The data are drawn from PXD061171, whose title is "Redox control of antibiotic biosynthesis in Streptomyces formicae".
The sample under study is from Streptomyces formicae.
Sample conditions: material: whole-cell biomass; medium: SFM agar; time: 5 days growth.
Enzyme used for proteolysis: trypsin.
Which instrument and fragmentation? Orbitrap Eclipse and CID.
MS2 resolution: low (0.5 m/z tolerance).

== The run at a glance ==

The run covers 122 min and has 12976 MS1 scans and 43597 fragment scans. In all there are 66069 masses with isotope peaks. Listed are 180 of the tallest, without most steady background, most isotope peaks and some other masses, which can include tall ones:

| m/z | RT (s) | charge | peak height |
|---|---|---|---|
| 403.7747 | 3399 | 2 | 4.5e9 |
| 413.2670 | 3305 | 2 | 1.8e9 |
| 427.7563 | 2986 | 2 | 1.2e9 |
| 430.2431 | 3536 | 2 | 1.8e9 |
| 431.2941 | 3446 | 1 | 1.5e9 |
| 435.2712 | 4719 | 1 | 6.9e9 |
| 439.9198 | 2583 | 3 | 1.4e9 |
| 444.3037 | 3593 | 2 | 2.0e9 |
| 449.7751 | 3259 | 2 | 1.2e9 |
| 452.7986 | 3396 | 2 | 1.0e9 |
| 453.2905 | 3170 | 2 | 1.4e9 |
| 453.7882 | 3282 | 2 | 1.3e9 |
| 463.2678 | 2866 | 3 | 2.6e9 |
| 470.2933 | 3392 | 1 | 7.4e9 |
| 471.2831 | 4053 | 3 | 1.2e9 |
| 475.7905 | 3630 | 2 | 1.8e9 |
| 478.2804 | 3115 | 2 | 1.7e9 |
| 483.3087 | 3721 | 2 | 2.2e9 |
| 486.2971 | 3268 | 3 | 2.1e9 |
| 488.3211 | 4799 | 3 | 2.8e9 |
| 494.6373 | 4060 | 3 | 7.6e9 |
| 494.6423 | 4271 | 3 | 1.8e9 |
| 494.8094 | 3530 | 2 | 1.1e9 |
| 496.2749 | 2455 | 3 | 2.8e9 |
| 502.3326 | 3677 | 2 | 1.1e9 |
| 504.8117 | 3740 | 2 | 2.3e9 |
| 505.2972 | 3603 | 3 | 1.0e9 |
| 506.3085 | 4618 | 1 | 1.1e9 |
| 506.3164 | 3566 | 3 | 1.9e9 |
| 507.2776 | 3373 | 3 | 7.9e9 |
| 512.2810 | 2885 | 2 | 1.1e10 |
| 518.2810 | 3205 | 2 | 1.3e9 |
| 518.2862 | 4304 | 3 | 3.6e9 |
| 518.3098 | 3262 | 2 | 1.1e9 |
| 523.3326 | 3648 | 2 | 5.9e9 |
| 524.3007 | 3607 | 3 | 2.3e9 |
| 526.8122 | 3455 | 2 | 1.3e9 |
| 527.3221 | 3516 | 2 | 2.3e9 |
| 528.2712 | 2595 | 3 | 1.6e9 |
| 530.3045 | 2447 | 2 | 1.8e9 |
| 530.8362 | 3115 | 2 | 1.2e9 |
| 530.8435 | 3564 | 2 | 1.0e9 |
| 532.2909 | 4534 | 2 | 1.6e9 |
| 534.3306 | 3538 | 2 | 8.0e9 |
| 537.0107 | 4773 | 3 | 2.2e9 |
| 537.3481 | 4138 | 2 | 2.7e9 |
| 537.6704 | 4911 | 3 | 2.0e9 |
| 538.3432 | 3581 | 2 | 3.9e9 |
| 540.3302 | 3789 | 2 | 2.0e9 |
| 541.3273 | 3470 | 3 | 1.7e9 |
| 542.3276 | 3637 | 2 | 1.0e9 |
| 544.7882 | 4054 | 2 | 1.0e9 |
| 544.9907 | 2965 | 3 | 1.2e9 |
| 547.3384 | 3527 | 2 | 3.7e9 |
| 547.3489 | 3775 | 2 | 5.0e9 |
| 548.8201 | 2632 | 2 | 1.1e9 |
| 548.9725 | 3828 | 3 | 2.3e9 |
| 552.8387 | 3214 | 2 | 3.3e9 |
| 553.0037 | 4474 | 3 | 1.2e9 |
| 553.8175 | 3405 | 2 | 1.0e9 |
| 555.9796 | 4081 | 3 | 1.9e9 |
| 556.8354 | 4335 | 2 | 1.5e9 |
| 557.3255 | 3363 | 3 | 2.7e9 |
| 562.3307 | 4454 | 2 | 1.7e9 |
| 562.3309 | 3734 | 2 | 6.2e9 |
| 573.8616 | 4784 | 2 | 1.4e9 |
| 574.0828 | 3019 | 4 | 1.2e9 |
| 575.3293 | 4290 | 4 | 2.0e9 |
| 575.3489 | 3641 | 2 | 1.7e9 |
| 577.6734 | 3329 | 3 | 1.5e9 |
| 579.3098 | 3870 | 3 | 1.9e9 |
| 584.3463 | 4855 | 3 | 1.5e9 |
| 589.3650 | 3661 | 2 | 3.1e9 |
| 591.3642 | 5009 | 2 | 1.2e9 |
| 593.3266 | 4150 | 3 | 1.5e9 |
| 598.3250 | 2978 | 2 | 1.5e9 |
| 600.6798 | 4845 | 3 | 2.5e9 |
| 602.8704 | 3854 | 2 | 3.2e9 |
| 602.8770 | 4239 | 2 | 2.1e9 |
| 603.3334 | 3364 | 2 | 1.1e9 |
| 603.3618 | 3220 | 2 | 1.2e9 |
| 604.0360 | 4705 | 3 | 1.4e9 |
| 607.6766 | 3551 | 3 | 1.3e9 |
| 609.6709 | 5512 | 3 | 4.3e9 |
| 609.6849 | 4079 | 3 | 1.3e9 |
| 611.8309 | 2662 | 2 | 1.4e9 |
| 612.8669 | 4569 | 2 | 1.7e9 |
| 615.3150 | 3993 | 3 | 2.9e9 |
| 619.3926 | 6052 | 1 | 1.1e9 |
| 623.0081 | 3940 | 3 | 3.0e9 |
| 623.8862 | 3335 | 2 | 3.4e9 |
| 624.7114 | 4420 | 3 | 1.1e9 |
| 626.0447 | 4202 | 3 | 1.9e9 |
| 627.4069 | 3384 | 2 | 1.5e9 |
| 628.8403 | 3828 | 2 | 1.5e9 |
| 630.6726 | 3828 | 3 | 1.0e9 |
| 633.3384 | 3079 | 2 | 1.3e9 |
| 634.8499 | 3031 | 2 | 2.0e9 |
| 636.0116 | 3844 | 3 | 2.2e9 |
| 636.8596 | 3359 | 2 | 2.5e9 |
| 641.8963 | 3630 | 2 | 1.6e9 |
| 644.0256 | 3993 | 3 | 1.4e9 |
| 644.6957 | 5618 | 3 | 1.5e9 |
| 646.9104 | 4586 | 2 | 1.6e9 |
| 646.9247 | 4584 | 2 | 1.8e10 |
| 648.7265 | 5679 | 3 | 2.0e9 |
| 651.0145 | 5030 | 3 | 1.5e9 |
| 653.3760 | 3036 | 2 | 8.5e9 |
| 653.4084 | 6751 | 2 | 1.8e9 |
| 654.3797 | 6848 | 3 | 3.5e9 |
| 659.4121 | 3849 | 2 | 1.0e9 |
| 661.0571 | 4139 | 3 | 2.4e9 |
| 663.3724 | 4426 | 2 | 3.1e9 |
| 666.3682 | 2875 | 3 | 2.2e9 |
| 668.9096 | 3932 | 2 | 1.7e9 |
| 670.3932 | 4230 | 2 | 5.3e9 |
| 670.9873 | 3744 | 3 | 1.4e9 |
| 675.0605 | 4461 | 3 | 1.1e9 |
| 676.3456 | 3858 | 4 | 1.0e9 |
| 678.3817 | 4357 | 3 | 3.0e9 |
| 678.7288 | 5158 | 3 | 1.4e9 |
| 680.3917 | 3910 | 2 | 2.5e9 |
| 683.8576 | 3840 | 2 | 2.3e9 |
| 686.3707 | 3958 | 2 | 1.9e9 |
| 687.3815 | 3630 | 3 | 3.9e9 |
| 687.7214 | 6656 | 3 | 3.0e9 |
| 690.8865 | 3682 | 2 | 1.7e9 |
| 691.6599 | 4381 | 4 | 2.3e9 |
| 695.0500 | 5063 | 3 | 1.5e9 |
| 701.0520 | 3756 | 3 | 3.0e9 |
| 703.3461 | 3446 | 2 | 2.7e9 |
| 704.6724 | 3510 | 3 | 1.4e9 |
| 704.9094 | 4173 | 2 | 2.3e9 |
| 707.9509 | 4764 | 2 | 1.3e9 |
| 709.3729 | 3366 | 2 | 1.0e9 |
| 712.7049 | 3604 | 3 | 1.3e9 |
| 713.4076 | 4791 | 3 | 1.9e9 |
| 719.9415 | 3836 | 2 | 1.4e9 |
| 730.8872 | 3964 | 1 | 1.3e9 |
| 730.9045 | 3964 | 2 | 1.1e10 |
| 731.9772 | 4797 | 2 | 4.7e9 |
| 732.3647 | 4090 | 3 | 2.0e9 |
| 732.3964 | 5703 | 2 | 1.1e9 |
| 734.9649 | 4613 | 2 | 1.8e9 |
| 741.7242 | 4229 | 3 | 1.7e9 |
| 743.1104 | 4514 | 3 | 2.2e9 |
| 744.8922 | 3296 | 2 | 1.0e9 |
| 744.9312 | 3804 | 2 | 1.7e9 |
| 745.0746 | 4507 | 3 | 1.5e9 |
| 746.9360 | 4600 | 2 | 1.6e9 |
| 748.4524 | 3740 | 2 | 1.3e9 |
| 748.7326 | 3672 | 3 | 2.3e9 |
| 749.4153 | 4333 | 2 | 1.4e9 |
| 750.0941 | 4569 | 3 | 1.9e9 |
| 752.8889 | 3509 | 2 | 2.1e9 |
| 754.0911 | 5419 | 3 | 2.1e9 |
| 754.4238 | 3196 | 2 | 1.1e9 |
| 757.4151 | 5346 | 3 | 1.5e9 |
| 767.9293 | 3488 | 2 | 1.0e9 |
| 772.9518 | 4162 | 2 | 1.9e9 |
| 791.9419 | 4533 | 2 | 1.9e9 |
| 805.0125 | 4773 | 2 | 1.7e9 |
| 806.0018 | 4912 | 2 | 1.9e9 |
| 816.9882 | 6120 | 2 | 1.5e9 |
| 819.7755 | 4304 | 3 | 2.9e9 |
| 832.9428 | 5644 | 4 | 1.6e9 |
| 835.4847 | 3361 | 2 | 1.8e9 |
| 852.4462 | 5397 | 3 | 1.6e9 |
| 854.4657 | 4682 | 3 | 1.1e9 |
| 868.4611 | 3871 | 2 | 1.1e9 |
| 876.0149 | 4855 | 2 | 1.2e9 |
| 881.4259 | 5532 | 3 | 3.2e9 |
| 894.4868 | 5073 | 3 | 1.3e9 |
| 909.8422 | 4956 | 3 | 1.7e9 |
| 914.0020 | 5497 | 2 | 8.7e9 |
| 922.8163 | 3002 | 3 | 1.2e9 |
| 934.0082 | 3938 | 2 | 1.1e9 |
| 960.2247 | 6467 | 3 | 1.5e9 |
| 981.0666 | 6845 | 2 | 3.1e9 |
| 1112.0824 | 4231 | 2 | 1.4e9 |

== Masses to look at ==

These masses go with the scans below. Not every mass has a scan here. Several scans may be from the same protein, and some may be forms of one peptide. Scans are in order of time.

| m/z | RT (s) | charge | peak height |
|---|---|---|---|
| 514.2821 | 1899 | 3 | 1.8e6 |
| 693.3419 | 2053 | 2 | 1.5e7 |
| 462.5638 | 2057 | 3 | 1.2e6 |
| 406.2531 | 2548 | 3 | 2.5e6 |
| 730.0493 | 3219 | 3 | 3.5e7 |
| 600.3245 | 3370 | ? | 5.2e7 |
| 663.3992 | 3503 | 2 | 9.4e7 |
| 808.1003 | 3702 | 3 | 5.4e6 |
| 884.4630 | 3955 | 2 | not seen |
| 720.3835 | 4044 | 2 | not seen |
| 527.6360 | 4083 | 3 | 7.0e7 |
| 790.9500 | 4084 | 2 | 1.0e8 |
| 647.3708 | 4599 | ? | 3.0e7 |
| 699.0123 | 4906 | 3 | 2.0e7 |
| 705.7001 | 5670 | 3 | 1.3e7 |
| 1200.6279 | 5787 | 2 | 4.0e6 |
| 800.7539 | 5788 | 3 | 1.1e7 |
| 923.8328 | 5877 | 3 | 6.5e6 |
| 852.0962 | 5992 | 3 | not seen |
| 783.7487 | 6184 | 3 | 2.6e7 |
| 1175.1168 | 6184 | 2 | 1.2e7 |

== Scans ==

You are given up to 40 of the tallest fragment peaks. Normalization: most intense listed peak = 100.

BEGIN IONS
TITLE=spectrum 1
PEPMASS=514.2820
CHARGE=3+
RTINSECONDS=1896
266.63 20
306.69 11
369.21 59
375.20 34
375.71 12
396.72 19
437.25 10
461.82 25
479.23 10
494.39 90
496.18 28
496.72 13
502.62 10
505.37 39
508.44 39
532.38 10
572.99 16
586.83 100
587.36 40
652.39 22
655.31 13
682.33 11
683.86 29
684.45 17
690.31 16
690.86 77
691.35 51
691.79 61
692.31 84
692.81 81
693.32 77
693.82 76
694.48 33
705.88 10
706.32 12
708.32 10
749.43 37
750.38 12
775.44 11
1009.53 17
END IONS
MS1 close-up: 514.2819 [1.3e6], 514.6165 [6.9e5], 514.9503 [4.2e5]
Leading candidate: (tmtpro)-ARPYPPGEHGR
How sure: 99%
Close rivals: none in contention
Annotated peaks:
  369.21 y3
  652.39 y6
  749.43 y7
  375.20 y7++
  1009.53 y9
  505.37 y9++
  532.38 b2
  266.63 b2++
  396.72 b4++
  586.83 b8++
  655.31 b9++
  683.86 b10++
  775.44 b4-NH3
  508.44 parent-H2O+++
  750.38 y7 13C

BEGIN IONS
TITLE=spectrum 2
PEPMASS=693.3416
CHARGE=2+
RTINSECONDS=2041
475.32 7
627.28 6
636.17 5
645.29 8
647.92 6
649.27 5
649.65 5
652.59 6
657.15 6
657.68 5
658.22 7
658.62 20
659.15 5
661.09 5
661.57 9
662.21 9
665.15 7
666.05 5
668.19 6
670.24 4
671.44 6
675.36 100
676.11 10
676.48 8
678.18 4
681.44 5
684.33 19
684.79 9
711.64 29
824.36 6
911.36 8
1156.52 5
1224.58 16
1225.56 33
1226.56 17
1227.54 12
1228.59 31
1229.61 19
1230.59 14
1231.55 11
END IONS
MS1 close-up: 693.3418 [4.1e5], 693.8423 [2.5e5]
Leading candidate: (tmtpro)-GLSSC(cam)SGGNSR
How sure: 90%
Close rivals: none in contention
Annotated peaks:
  824.36 y8
  911.36 y9
  475.32 b2
  649.27 b4
  684.33 parent-H2O++

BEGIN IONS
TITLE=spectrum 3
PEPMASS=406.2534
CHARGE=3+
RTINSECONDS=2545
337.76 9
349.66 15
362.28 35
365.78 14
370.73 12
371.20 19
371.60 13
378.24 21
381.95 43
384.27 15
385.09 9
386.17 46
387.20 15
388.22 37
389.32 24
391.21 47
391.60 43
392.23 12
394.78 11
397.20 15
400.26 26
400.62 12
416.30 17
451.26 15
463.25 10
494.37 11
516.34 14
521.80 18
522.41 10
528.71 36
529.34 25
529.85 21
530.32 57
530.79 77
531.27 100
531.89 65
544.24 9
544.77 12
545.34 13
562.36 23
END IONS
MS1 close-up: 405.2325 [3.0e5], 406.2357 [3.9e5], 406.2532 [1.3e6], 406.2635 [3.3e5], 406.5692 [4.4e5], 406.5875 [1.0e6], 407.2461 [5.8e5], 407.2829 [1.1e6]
Leading candidate: (tmtpro)-TGVLRPGGR
How sure: 90%
Close rivals: none in contention
Annotated peaks:
  386.17 y4
  463.25 b2
  562.36 b3
  416.30 b5++
  521.80 b8++
  387.20 y4 13C

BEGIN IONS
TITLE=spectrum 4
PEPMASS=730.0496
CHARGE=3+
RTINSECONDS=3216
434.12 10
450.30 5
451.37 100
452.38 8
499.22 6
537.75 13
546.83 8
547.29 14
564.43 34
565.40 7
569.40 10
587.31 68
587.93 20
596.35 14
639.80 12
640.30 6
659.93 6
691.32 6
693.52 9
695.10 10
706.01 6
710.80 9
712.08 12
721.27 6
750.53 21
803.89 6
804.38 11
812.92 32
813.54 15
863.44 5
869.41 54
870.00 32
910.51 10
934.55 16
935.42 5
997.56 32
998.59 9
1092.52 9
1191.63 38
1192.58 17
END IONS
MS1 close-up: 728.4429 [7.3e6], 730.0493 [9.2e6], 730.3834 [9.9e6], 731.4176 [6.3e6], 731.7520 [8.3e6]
Leading candidate: (tmtpro)-QAQC(cam)AAGTVSC(cam)GEIK(tmtpro)
How sure: 99%
Close rivals: none in contention
Annotated peaks:
  451.37 y1
  564.43 y2
  693.52 y3
  750.53 y4
  910.51 y5
  997.56 y6
  499.22 y6++
  863.44 b5
  934.55 b6
  1092.52 b8
  546.83 b8++
  1191.63 b9
  596.35 b9++
  639.80 b10++
  812.92 b13++
  869.41 b14++
  537.75 b8-H2O++
  587.31 b9-H2O++
  710.80 b11-H2O++
  803.89 b13-H2O++
  452.38 y1 13C
  565.40 y2 13C
  935.42 b6 13C
  998.59 y6 13C
  1192.58 b9 13C

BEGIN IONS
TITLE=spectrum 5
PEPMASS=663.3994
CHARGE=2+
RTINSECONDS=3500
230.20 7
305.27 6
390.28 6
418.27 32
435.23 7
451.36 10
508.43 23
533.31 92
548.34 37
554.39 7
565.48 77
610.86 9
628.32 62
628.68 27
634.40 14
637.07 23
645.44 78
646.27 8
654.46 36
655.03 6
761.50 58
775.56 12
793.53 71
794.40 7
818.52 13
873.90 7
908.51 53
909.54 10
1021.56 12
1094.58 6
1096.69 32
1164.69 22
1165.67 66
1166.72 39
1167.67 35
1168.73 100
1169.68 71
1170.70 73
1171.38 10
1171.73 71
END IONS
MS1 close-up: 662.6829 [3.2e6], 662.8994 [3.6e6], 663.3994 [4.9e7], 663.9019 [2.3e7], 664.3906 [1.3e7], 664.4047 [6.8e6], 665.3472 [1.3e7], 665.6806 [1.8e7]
Leading candidate: (tmtpro)-LDEVGGK(tmtpro)
How sure: 98%
Close rivals: none in contention
Annotated peaks:
  451.36 y1
  508.43 y2
  565.48 y3
  793.53 y5
  908.51 y6
  418.27 b1
  533.31 b2
  761.50 b4
  818.52 b5
  775.56 y5-H2O
  390.28 a1
  634.40 a3
  654.46 parent-H2O++
  794.40 y5 13C
  909.54 y6 13C

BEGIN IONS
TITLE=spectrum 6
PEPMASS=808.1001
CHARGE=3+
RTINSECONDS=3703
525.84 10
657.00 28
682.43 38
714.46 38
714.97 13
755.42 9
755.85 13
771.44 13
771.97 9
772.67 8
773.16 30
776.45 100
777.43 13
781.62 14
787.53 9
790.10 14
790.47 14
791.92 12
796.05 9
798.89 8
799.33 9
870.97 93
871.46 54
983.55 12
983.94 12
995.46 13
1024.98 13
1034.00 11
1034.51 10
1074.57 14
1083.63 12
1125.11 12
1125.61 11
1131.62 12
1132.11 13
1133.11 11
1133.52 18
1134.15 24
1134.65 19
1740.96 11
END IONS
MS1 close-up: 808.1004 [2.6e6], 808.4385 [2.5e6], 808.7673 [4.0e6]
Leading candidate: (tmtpro)-K(tmtpro)IAEFDDGGAQPGATVTH
How sure: 99%
Close rivals: none in contention
Annotated peaks:
  682.43 y7
  995.46 y11
  525.84 b4++
  657.00 b6++
  714.46 b7++
  771.44 b9++
  1740.96 b11
  870.97 b11++
  983.94 b14++
  1034.00 b15++
  1083.63 b16++
  1134.15 b17++
  1024.98 b15-H2O++
  1074.57 b16-H2O++
  1125.11 b17-H2O++

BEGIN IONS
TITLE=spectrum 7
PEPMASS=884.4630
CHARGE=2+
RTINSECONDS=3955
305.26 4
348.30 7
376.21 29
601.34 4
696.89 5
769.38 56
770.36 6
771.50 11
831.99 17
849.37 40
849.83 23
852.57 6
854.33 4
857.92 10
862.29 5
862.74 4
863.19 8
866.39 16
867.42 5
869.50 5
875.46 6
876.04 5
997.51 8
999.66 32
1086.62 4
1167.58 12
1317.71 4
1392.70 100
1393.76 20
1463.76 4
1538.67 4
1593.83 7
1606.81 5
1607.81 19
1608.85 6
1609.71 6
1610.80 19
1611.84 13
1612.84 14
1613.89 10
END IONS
Leading candidate: (tmtpro)-APQGLLDSYQSER
How sure: 99%
Close rivals: none in contention
Annotated peaks:
  769.38 y6
  997.51 y8
  1167.58 y10
  1392.70 y12
  696.89 y12++
  376.21 b1
  601.34 b3
  771.50 b5
  999.66 b7
  1086.62 b8
  1593.83 b12
  866.39 y7-H2O
  348.30 a1
  875.46 parent-H2O++
  770.36 y6 13C
  1393.76 y12 13C

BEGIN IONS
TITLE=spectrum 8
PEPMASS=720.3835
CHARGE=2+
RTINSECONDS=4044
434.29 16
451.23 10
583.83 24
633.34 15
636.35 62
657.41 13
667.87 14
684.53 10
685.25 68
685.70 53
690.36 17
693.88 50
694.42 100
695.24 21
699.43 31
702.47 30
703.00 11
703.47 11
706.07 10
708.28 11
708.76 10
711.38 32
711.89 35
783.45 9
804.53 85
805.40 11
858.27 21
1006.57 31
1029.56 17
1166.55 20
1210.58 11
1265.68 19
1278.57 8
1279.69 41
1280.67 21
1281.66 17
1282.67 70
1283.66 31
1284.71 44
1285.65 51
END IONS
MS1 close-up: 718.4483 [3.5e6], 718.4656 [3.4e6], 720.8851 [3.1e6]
Leading candidate: (tmtpro)-ESDFVFHVR
How sure: 99%
Close rivals: none in contention
Annotated peaks:
  657.41 y5
  804.53 y6
  1006.57 y8
  434.29 b1
  636.35 b3
  783.45 b4
  1029.56 b6
  1166.55 b7
  583.83 b7++
  1265.68 b8
  633.34 b8++
  451.23 y7-H2O++
  711.38 parent-H2O++
  805.40 y6 13C

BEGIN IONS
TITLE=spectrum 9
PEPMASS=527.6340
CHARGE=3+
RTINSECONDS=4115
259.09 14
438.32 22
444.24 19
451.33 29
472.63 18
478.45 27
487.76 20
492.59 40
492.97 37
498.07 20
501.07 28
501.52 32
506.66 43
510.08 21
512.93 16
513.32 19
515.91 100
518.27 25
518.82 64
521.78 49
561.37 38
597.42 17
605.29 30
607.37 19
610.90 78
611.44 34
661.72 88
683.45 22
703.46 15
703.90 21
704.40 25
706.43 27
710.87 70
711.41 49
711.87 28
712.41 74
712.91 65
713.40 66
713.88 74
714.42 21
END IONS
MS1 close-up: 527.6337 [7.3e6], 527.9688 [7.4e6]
Leading candidate: (tmtpro)-RPSTEVFVWR
How sure: 98%
Close rivals: none in contention
Annotated peaks:
  607.37 y4
  706.43 y5
  438.32 b5++
  487.76 b6++
  610.90 b8++
  703.90 b9++
  521.78 parent-H2O+++

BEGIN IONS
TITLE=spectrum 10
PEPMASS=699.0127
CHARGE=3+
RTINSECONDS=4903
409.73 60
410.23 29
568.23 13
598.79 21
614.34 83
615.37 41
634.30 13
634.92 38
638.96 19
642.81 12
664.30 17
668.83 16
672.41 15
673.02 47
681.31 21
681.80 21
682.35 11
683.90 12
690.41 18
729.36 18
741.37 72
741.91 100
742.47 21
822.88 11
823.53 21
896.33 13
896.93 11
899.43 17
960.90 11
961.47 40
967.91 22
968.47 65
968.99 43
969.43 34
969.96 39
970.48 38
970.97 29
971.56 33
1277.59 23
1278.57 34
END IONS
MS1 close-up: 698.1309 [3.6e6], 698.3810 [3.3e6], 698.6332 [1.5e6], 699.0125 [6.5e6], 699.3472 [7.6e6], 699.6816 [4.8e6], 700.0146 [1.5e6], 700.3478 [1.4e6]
Leading candidate: (tmtpro)-RLEDC(cam)FAAVDYFER
How sure: 99%
Close rivals: none in contention
Annotated peaks:
  614.34 y4
  729.36 y5
  899.43 y7
  970.48 y8
  1277.59 y10
  409.73 b4++
  598.79 b7++
  634.30 b8++
  683.90 b9++
  741.37 b10++
  822.88 b11++
  896.33 b12++
  960.90 b13++
  615.37 y4 13C

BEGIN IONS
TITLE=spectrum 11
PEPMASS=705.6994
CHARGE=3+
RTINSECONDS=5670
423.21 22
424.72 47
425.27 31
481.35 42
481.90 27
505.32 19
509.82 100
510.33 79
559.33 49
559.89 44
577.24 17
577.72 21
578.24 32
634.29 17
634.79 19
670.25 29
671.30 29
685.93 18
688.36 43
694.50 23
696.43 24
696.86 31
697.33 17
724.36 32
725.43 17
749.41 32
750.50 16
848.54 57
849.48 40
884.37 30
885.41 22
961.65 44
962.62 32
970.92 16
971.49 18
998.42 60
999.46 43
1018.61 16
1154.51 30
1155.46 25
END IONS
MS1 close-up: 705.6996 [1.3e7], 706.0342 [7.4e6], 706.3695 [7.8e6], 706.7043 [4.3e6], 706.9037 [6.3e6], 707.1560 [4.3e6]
Leading candidate: (tmtpro)-SIPFVIGVNC(cam)FDDATR
How sure: 99%
Close rivals: none in contention
Annotated peaks:
  577.24 y5
  724.36 y6
  884.37 y7
  998.42 y8
  1154.51 y10
  578.24 y10++
  634.29 y11++
  505.32 b2
  749.41 b4
  848.54 b5
  961.65 b6
  1018.61 b7
  559.33 b8++
  696.86 b10++
  970.92 b15++
  725.43 y6 13C
  750.50 b4 13C
  849.48 b5 13C
  962.62 b6 13C
  999.46 y8 13C
  1155.46 y10 13C

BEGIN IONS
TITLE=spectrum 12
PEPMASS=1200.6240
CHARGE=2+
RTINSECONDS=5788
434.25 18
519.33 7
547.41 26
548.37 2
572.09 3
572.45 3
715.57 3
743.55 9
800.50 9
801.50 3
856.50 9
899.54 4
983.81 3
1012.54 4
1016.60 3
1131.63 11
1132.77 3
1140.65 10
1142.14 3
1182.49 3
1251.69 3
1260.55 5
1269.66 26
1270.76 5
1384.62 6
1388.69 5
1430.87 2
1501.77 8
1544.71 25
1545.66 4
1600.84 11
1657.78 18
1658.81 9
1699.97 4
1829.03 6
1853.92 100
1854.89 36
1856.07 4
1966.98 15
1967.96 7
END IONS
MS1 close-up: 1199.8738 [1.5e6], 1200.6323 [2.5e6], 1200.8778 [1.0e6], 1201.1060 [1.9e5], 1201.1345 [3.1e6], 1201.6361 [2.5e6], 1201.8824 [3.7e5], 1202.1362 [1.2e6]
Leading candidate: (tmtpro)-EIPVIC(cam)DEQLVVEYYAR
How sure: 99%
Close rivals: none in contention
Annotated peaks:
  572.45 y4
  800.50 y6
  899.54 y7
  1012.54 y8
  1140.65 y9
  1269.66 y10
  1384.62 y11
  1544.71 y12
  1657.78 y13
  1853.92 y15
  1966.98 y16
  434.25 b1
  547.41 b2
  743.55 b4
  856.50 b5
  1016.60 b6
  1131.63 b7
  1260.55 b8
  1388.69 b9
  1501.77 b10
  1600.84 b11
  1699.97 b12
  1829.03 b13
  1251.69 y10-H2O
  519.33 a2
  715.57 a4
  548.37 b2 13C
  801.50 y6 13C
  1132.77 b7 13C
  1270.76 y10 13C
  1545.66 y12 13C
  1658.81 y13 13C
  1854.89 y15 13C
  1967.96 y16 13C

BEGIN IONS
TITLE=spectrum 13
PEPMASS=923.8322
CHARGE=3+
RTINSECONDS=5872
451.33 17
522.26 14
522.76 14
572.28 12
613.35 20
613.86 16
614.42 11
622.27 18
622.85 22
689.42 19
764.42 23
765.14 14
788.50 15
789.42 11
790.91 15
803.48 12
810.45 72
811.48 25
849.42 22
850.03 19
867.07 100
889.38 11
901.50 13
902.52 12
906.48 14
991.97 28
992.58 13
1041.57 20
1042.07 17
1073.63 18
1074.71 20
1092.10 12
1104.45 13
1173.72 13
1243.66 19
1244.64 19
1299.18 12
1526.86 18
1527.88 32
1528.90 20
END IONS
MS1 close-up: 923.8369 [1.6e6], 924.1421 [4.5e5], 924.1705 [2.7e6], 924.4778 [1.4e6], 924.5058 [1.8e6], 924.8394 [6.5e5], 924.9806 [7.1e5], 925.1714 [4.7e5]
Leading candidate: (tmtpro)-GHNPAFDVTPGSLVTALVTEQGVR
How sure: 90%
Close rivals: none in contention
Annotated peaks:
  689.42 y6
  788.50 y7
  901.50 y8
  451.33 y8++
  1073.63 y10
  1526.86 y15
  803.48 y23+++
  613.35 b3
  522.76 b7++
  572.28 b8++
  1243.66 b9
  622.27 b9++
  849.42 b14++
  991.97 b17++
  1041.57 b18++
  764.42 b5-NH3 or y15++
  790.91 b13-NH3++ or b13-H2O++

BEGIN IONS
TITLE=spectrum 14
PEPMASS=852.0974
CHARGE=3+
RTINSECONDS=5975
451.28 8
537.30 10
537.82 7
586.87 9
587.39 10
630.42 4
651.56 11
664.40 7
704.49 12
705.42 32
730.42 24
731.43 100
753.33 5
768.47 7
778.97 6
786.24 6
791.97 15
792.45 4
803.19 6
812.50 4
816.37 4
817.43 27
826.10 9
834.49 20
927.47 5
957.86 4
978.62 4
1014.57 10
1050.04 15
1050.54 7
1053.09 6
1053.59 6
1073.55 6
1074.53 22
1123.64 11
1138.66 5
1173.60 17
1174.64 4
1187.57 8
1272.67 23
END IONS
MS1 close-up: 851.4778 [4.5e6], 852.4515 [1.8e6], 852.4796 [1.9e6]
Leading candidate: (tmtpro)-DPFPVGGVVEDPATGAAAAAFGAY
How sure: 60%
Close rivals: none in contention
Annotated peaks:
  812.50 y9
  1138.66 y13
  664.40 b3
  1073.55 b8
  537.30 b8++
  586.87 b9++
  651.56 b10++
  978.62 b18++
  1050.04 b20++
  1187.57 b23++
  834.49 b14-H2O++

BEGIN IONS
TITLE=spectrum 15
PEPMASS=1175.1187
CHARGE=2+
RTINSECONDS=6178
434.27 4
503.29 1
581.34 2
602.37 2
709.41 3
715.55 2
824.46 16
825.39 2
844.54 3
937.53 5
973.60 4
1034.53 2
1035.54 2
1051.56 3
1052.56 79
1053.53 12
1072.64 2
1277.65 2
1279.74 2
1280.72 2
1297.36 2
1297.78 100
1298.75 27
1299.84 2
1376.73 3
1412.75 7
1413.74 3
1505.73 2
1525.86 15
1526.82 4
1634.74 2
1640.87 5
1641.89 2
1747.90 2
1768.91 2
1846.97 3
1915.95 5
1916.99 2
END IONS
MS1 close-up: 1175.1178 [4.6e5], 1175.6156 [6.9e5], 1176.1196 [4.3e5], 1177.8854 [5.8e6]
Leading candidate: (tmtpro)-EFQDLDPQVEEIVSALGR
How sure: 99%
Close rivals: none in contention
Annotated peaks:
  503.29 y5
  602.37 y6
  715.55 y7
  844.54 y8
  973.60 y9
  1072.64 y10
  1297.78 y12
  1412.75 y13
  1525.86 y14
  1640.87 y15
  1768.91 y16
  434.27 b1
  581.34 b2
  709.41 b3
  824.46 b4
  937.53 b5
  1052.56 b6
  1277.65 b8
  1376.73 b9
  1505.73 b10
  1634.74 b11
  1747.90 b12
  1846.97 b13
  1279.74 y12-H2O
  1034.53 b6-H2O
  825.39 b4 13C
  1053.53 b6 13C
  1298.75 y12 13C
  1413.74 y13 13C
  1526.82 y14 13C
  1641.89 y15 13C

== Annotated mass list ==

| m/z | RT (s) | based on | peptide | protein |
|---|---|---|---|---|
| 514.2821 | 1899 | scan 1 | (tmtpro)-ARPYPPGEHGR | rpsD |
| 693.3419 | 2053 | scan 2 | (tmtpro)-GLSSC(cam)SGGNSR | Chitin binding protein (A0A291Q2U6) |
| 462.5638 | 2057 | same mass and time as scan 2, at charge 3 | (tmtpro)-GLSSC(cam)SGGNSR | Chitin binding protein (A0A291Q2U6) |
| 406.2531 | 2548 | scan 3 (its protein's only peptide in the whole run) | (tmtpro)-TGVLRPGGR | 3-oxoacyl-[acyl-carrier protein] reductase (A0A291QD63) (rests on one peptide) |
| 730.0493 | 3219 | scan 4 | (tmtpro)-QAQC(cam)AAGTVSC(cam)GEIK(tmtpro) | Chitin binding protein (A0A291Q2U6) |
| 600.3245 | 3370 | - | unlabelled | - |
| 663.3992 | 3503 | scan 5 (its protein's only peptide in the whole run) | (tmtpro)-LDEVGGK(tmtpro) | Agmatinase (A0A291Q8T0) (rests on one peptide) |
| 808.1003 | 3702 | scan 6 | (tmtpro)-K(tmtpro)IAEFDDGGAQPGATVTH | Chitin binding protein (A0A291Q2U6) |
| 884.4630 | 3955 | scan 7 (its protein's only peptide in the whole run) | (tmtpro)-APQGLLDSYQSER | Monooxygenase, FAD-binding (A0A291Q8K5) (rests on one peptide) |
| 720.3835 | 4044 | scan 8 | (tmtpro)-ESDFVFHVR | Phenazine biosynthesis protein PhzF like (A0A291Q6G4) |
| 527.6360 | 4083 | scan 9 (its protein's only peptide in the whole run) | (tmtpro)-RPSTEVFVWR | Putative methyltransferase (A0A291QHC0) (rests on one peptide) |
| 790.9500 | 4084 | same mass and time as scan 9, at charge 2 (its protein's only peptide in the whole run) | (tmtpro)-RPSTEVFVWR | Putative methyltransferase (A0A291QHC0) (rests on one peptide) |
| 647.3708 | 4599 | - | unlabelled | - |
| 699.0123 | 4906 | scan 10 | (tmtpro)-RLEDC(cam)FAAVDYFER | Putative ATP/GTP-binding protein (A0A291Q3Q3) |
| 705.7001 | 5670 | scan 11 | (tmtpro)-SIPFVIGVNC(cam)FDDATR | Putative ATP/GTP-binding protein (A0A291Q3Q3) |
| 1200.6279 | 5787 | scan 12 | (tmtpro)-EIPVIC(cam)DEQLVVEYYAR | rpsD |
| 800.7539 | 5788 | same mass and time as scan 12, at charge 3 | (tmtpro)-EIPVIC(cam)DEQLVVEYYAR | rpsD |
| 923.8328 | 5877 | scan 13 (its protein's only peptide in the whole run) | (tmtpro)-GHNPAFDVTPGSLVTALVTEQGVR | mtnA (rests on one peptide) |
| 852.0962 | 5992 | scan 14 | (tmtpro)-DPFPVGGVVEDPATGAAAAAFGAY (uncertain) | Phenazine biosynthesis protein PhzF like (A0A291Q6G4), if the peptide is right |
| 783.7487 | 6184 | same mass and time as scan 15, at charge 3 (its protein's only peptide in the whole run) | (tmtpro)-EFQDLDPQVEEIVSALGR | Transcriptional regulator, MarR family (A0A291QBI0) (rests on one peptide) |
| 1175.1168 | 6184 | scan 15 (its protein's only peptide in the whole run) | (tmtpro)-EFQDLDPQVEEIVSALGR | Transcriptional regulator, MarR family (A0A291QBI0) (rests on one peptide) |

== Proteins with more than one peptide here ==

- Scans 1 and 12: 2 peptides of Small ribosomal subunit protein uS4 (rpsD, A0A291Q476). These scans cover residues 29-39 and 188-204 of its 204 residues.
- Scans 2, 4 and 6: 3 peptides of Chitin binding protein (KY5_0914, A0A291Q2U6). These scans cover residues 41-55, 66-76 and 119-136 of its 172 residues.
- Scans 10 and 11: 2 peptides of Putative ATP/GTP-binding protein (KY5_1130c, A0A291Q3Q3). These scans cover residues 118-131 and 133-148 of its 201 residues.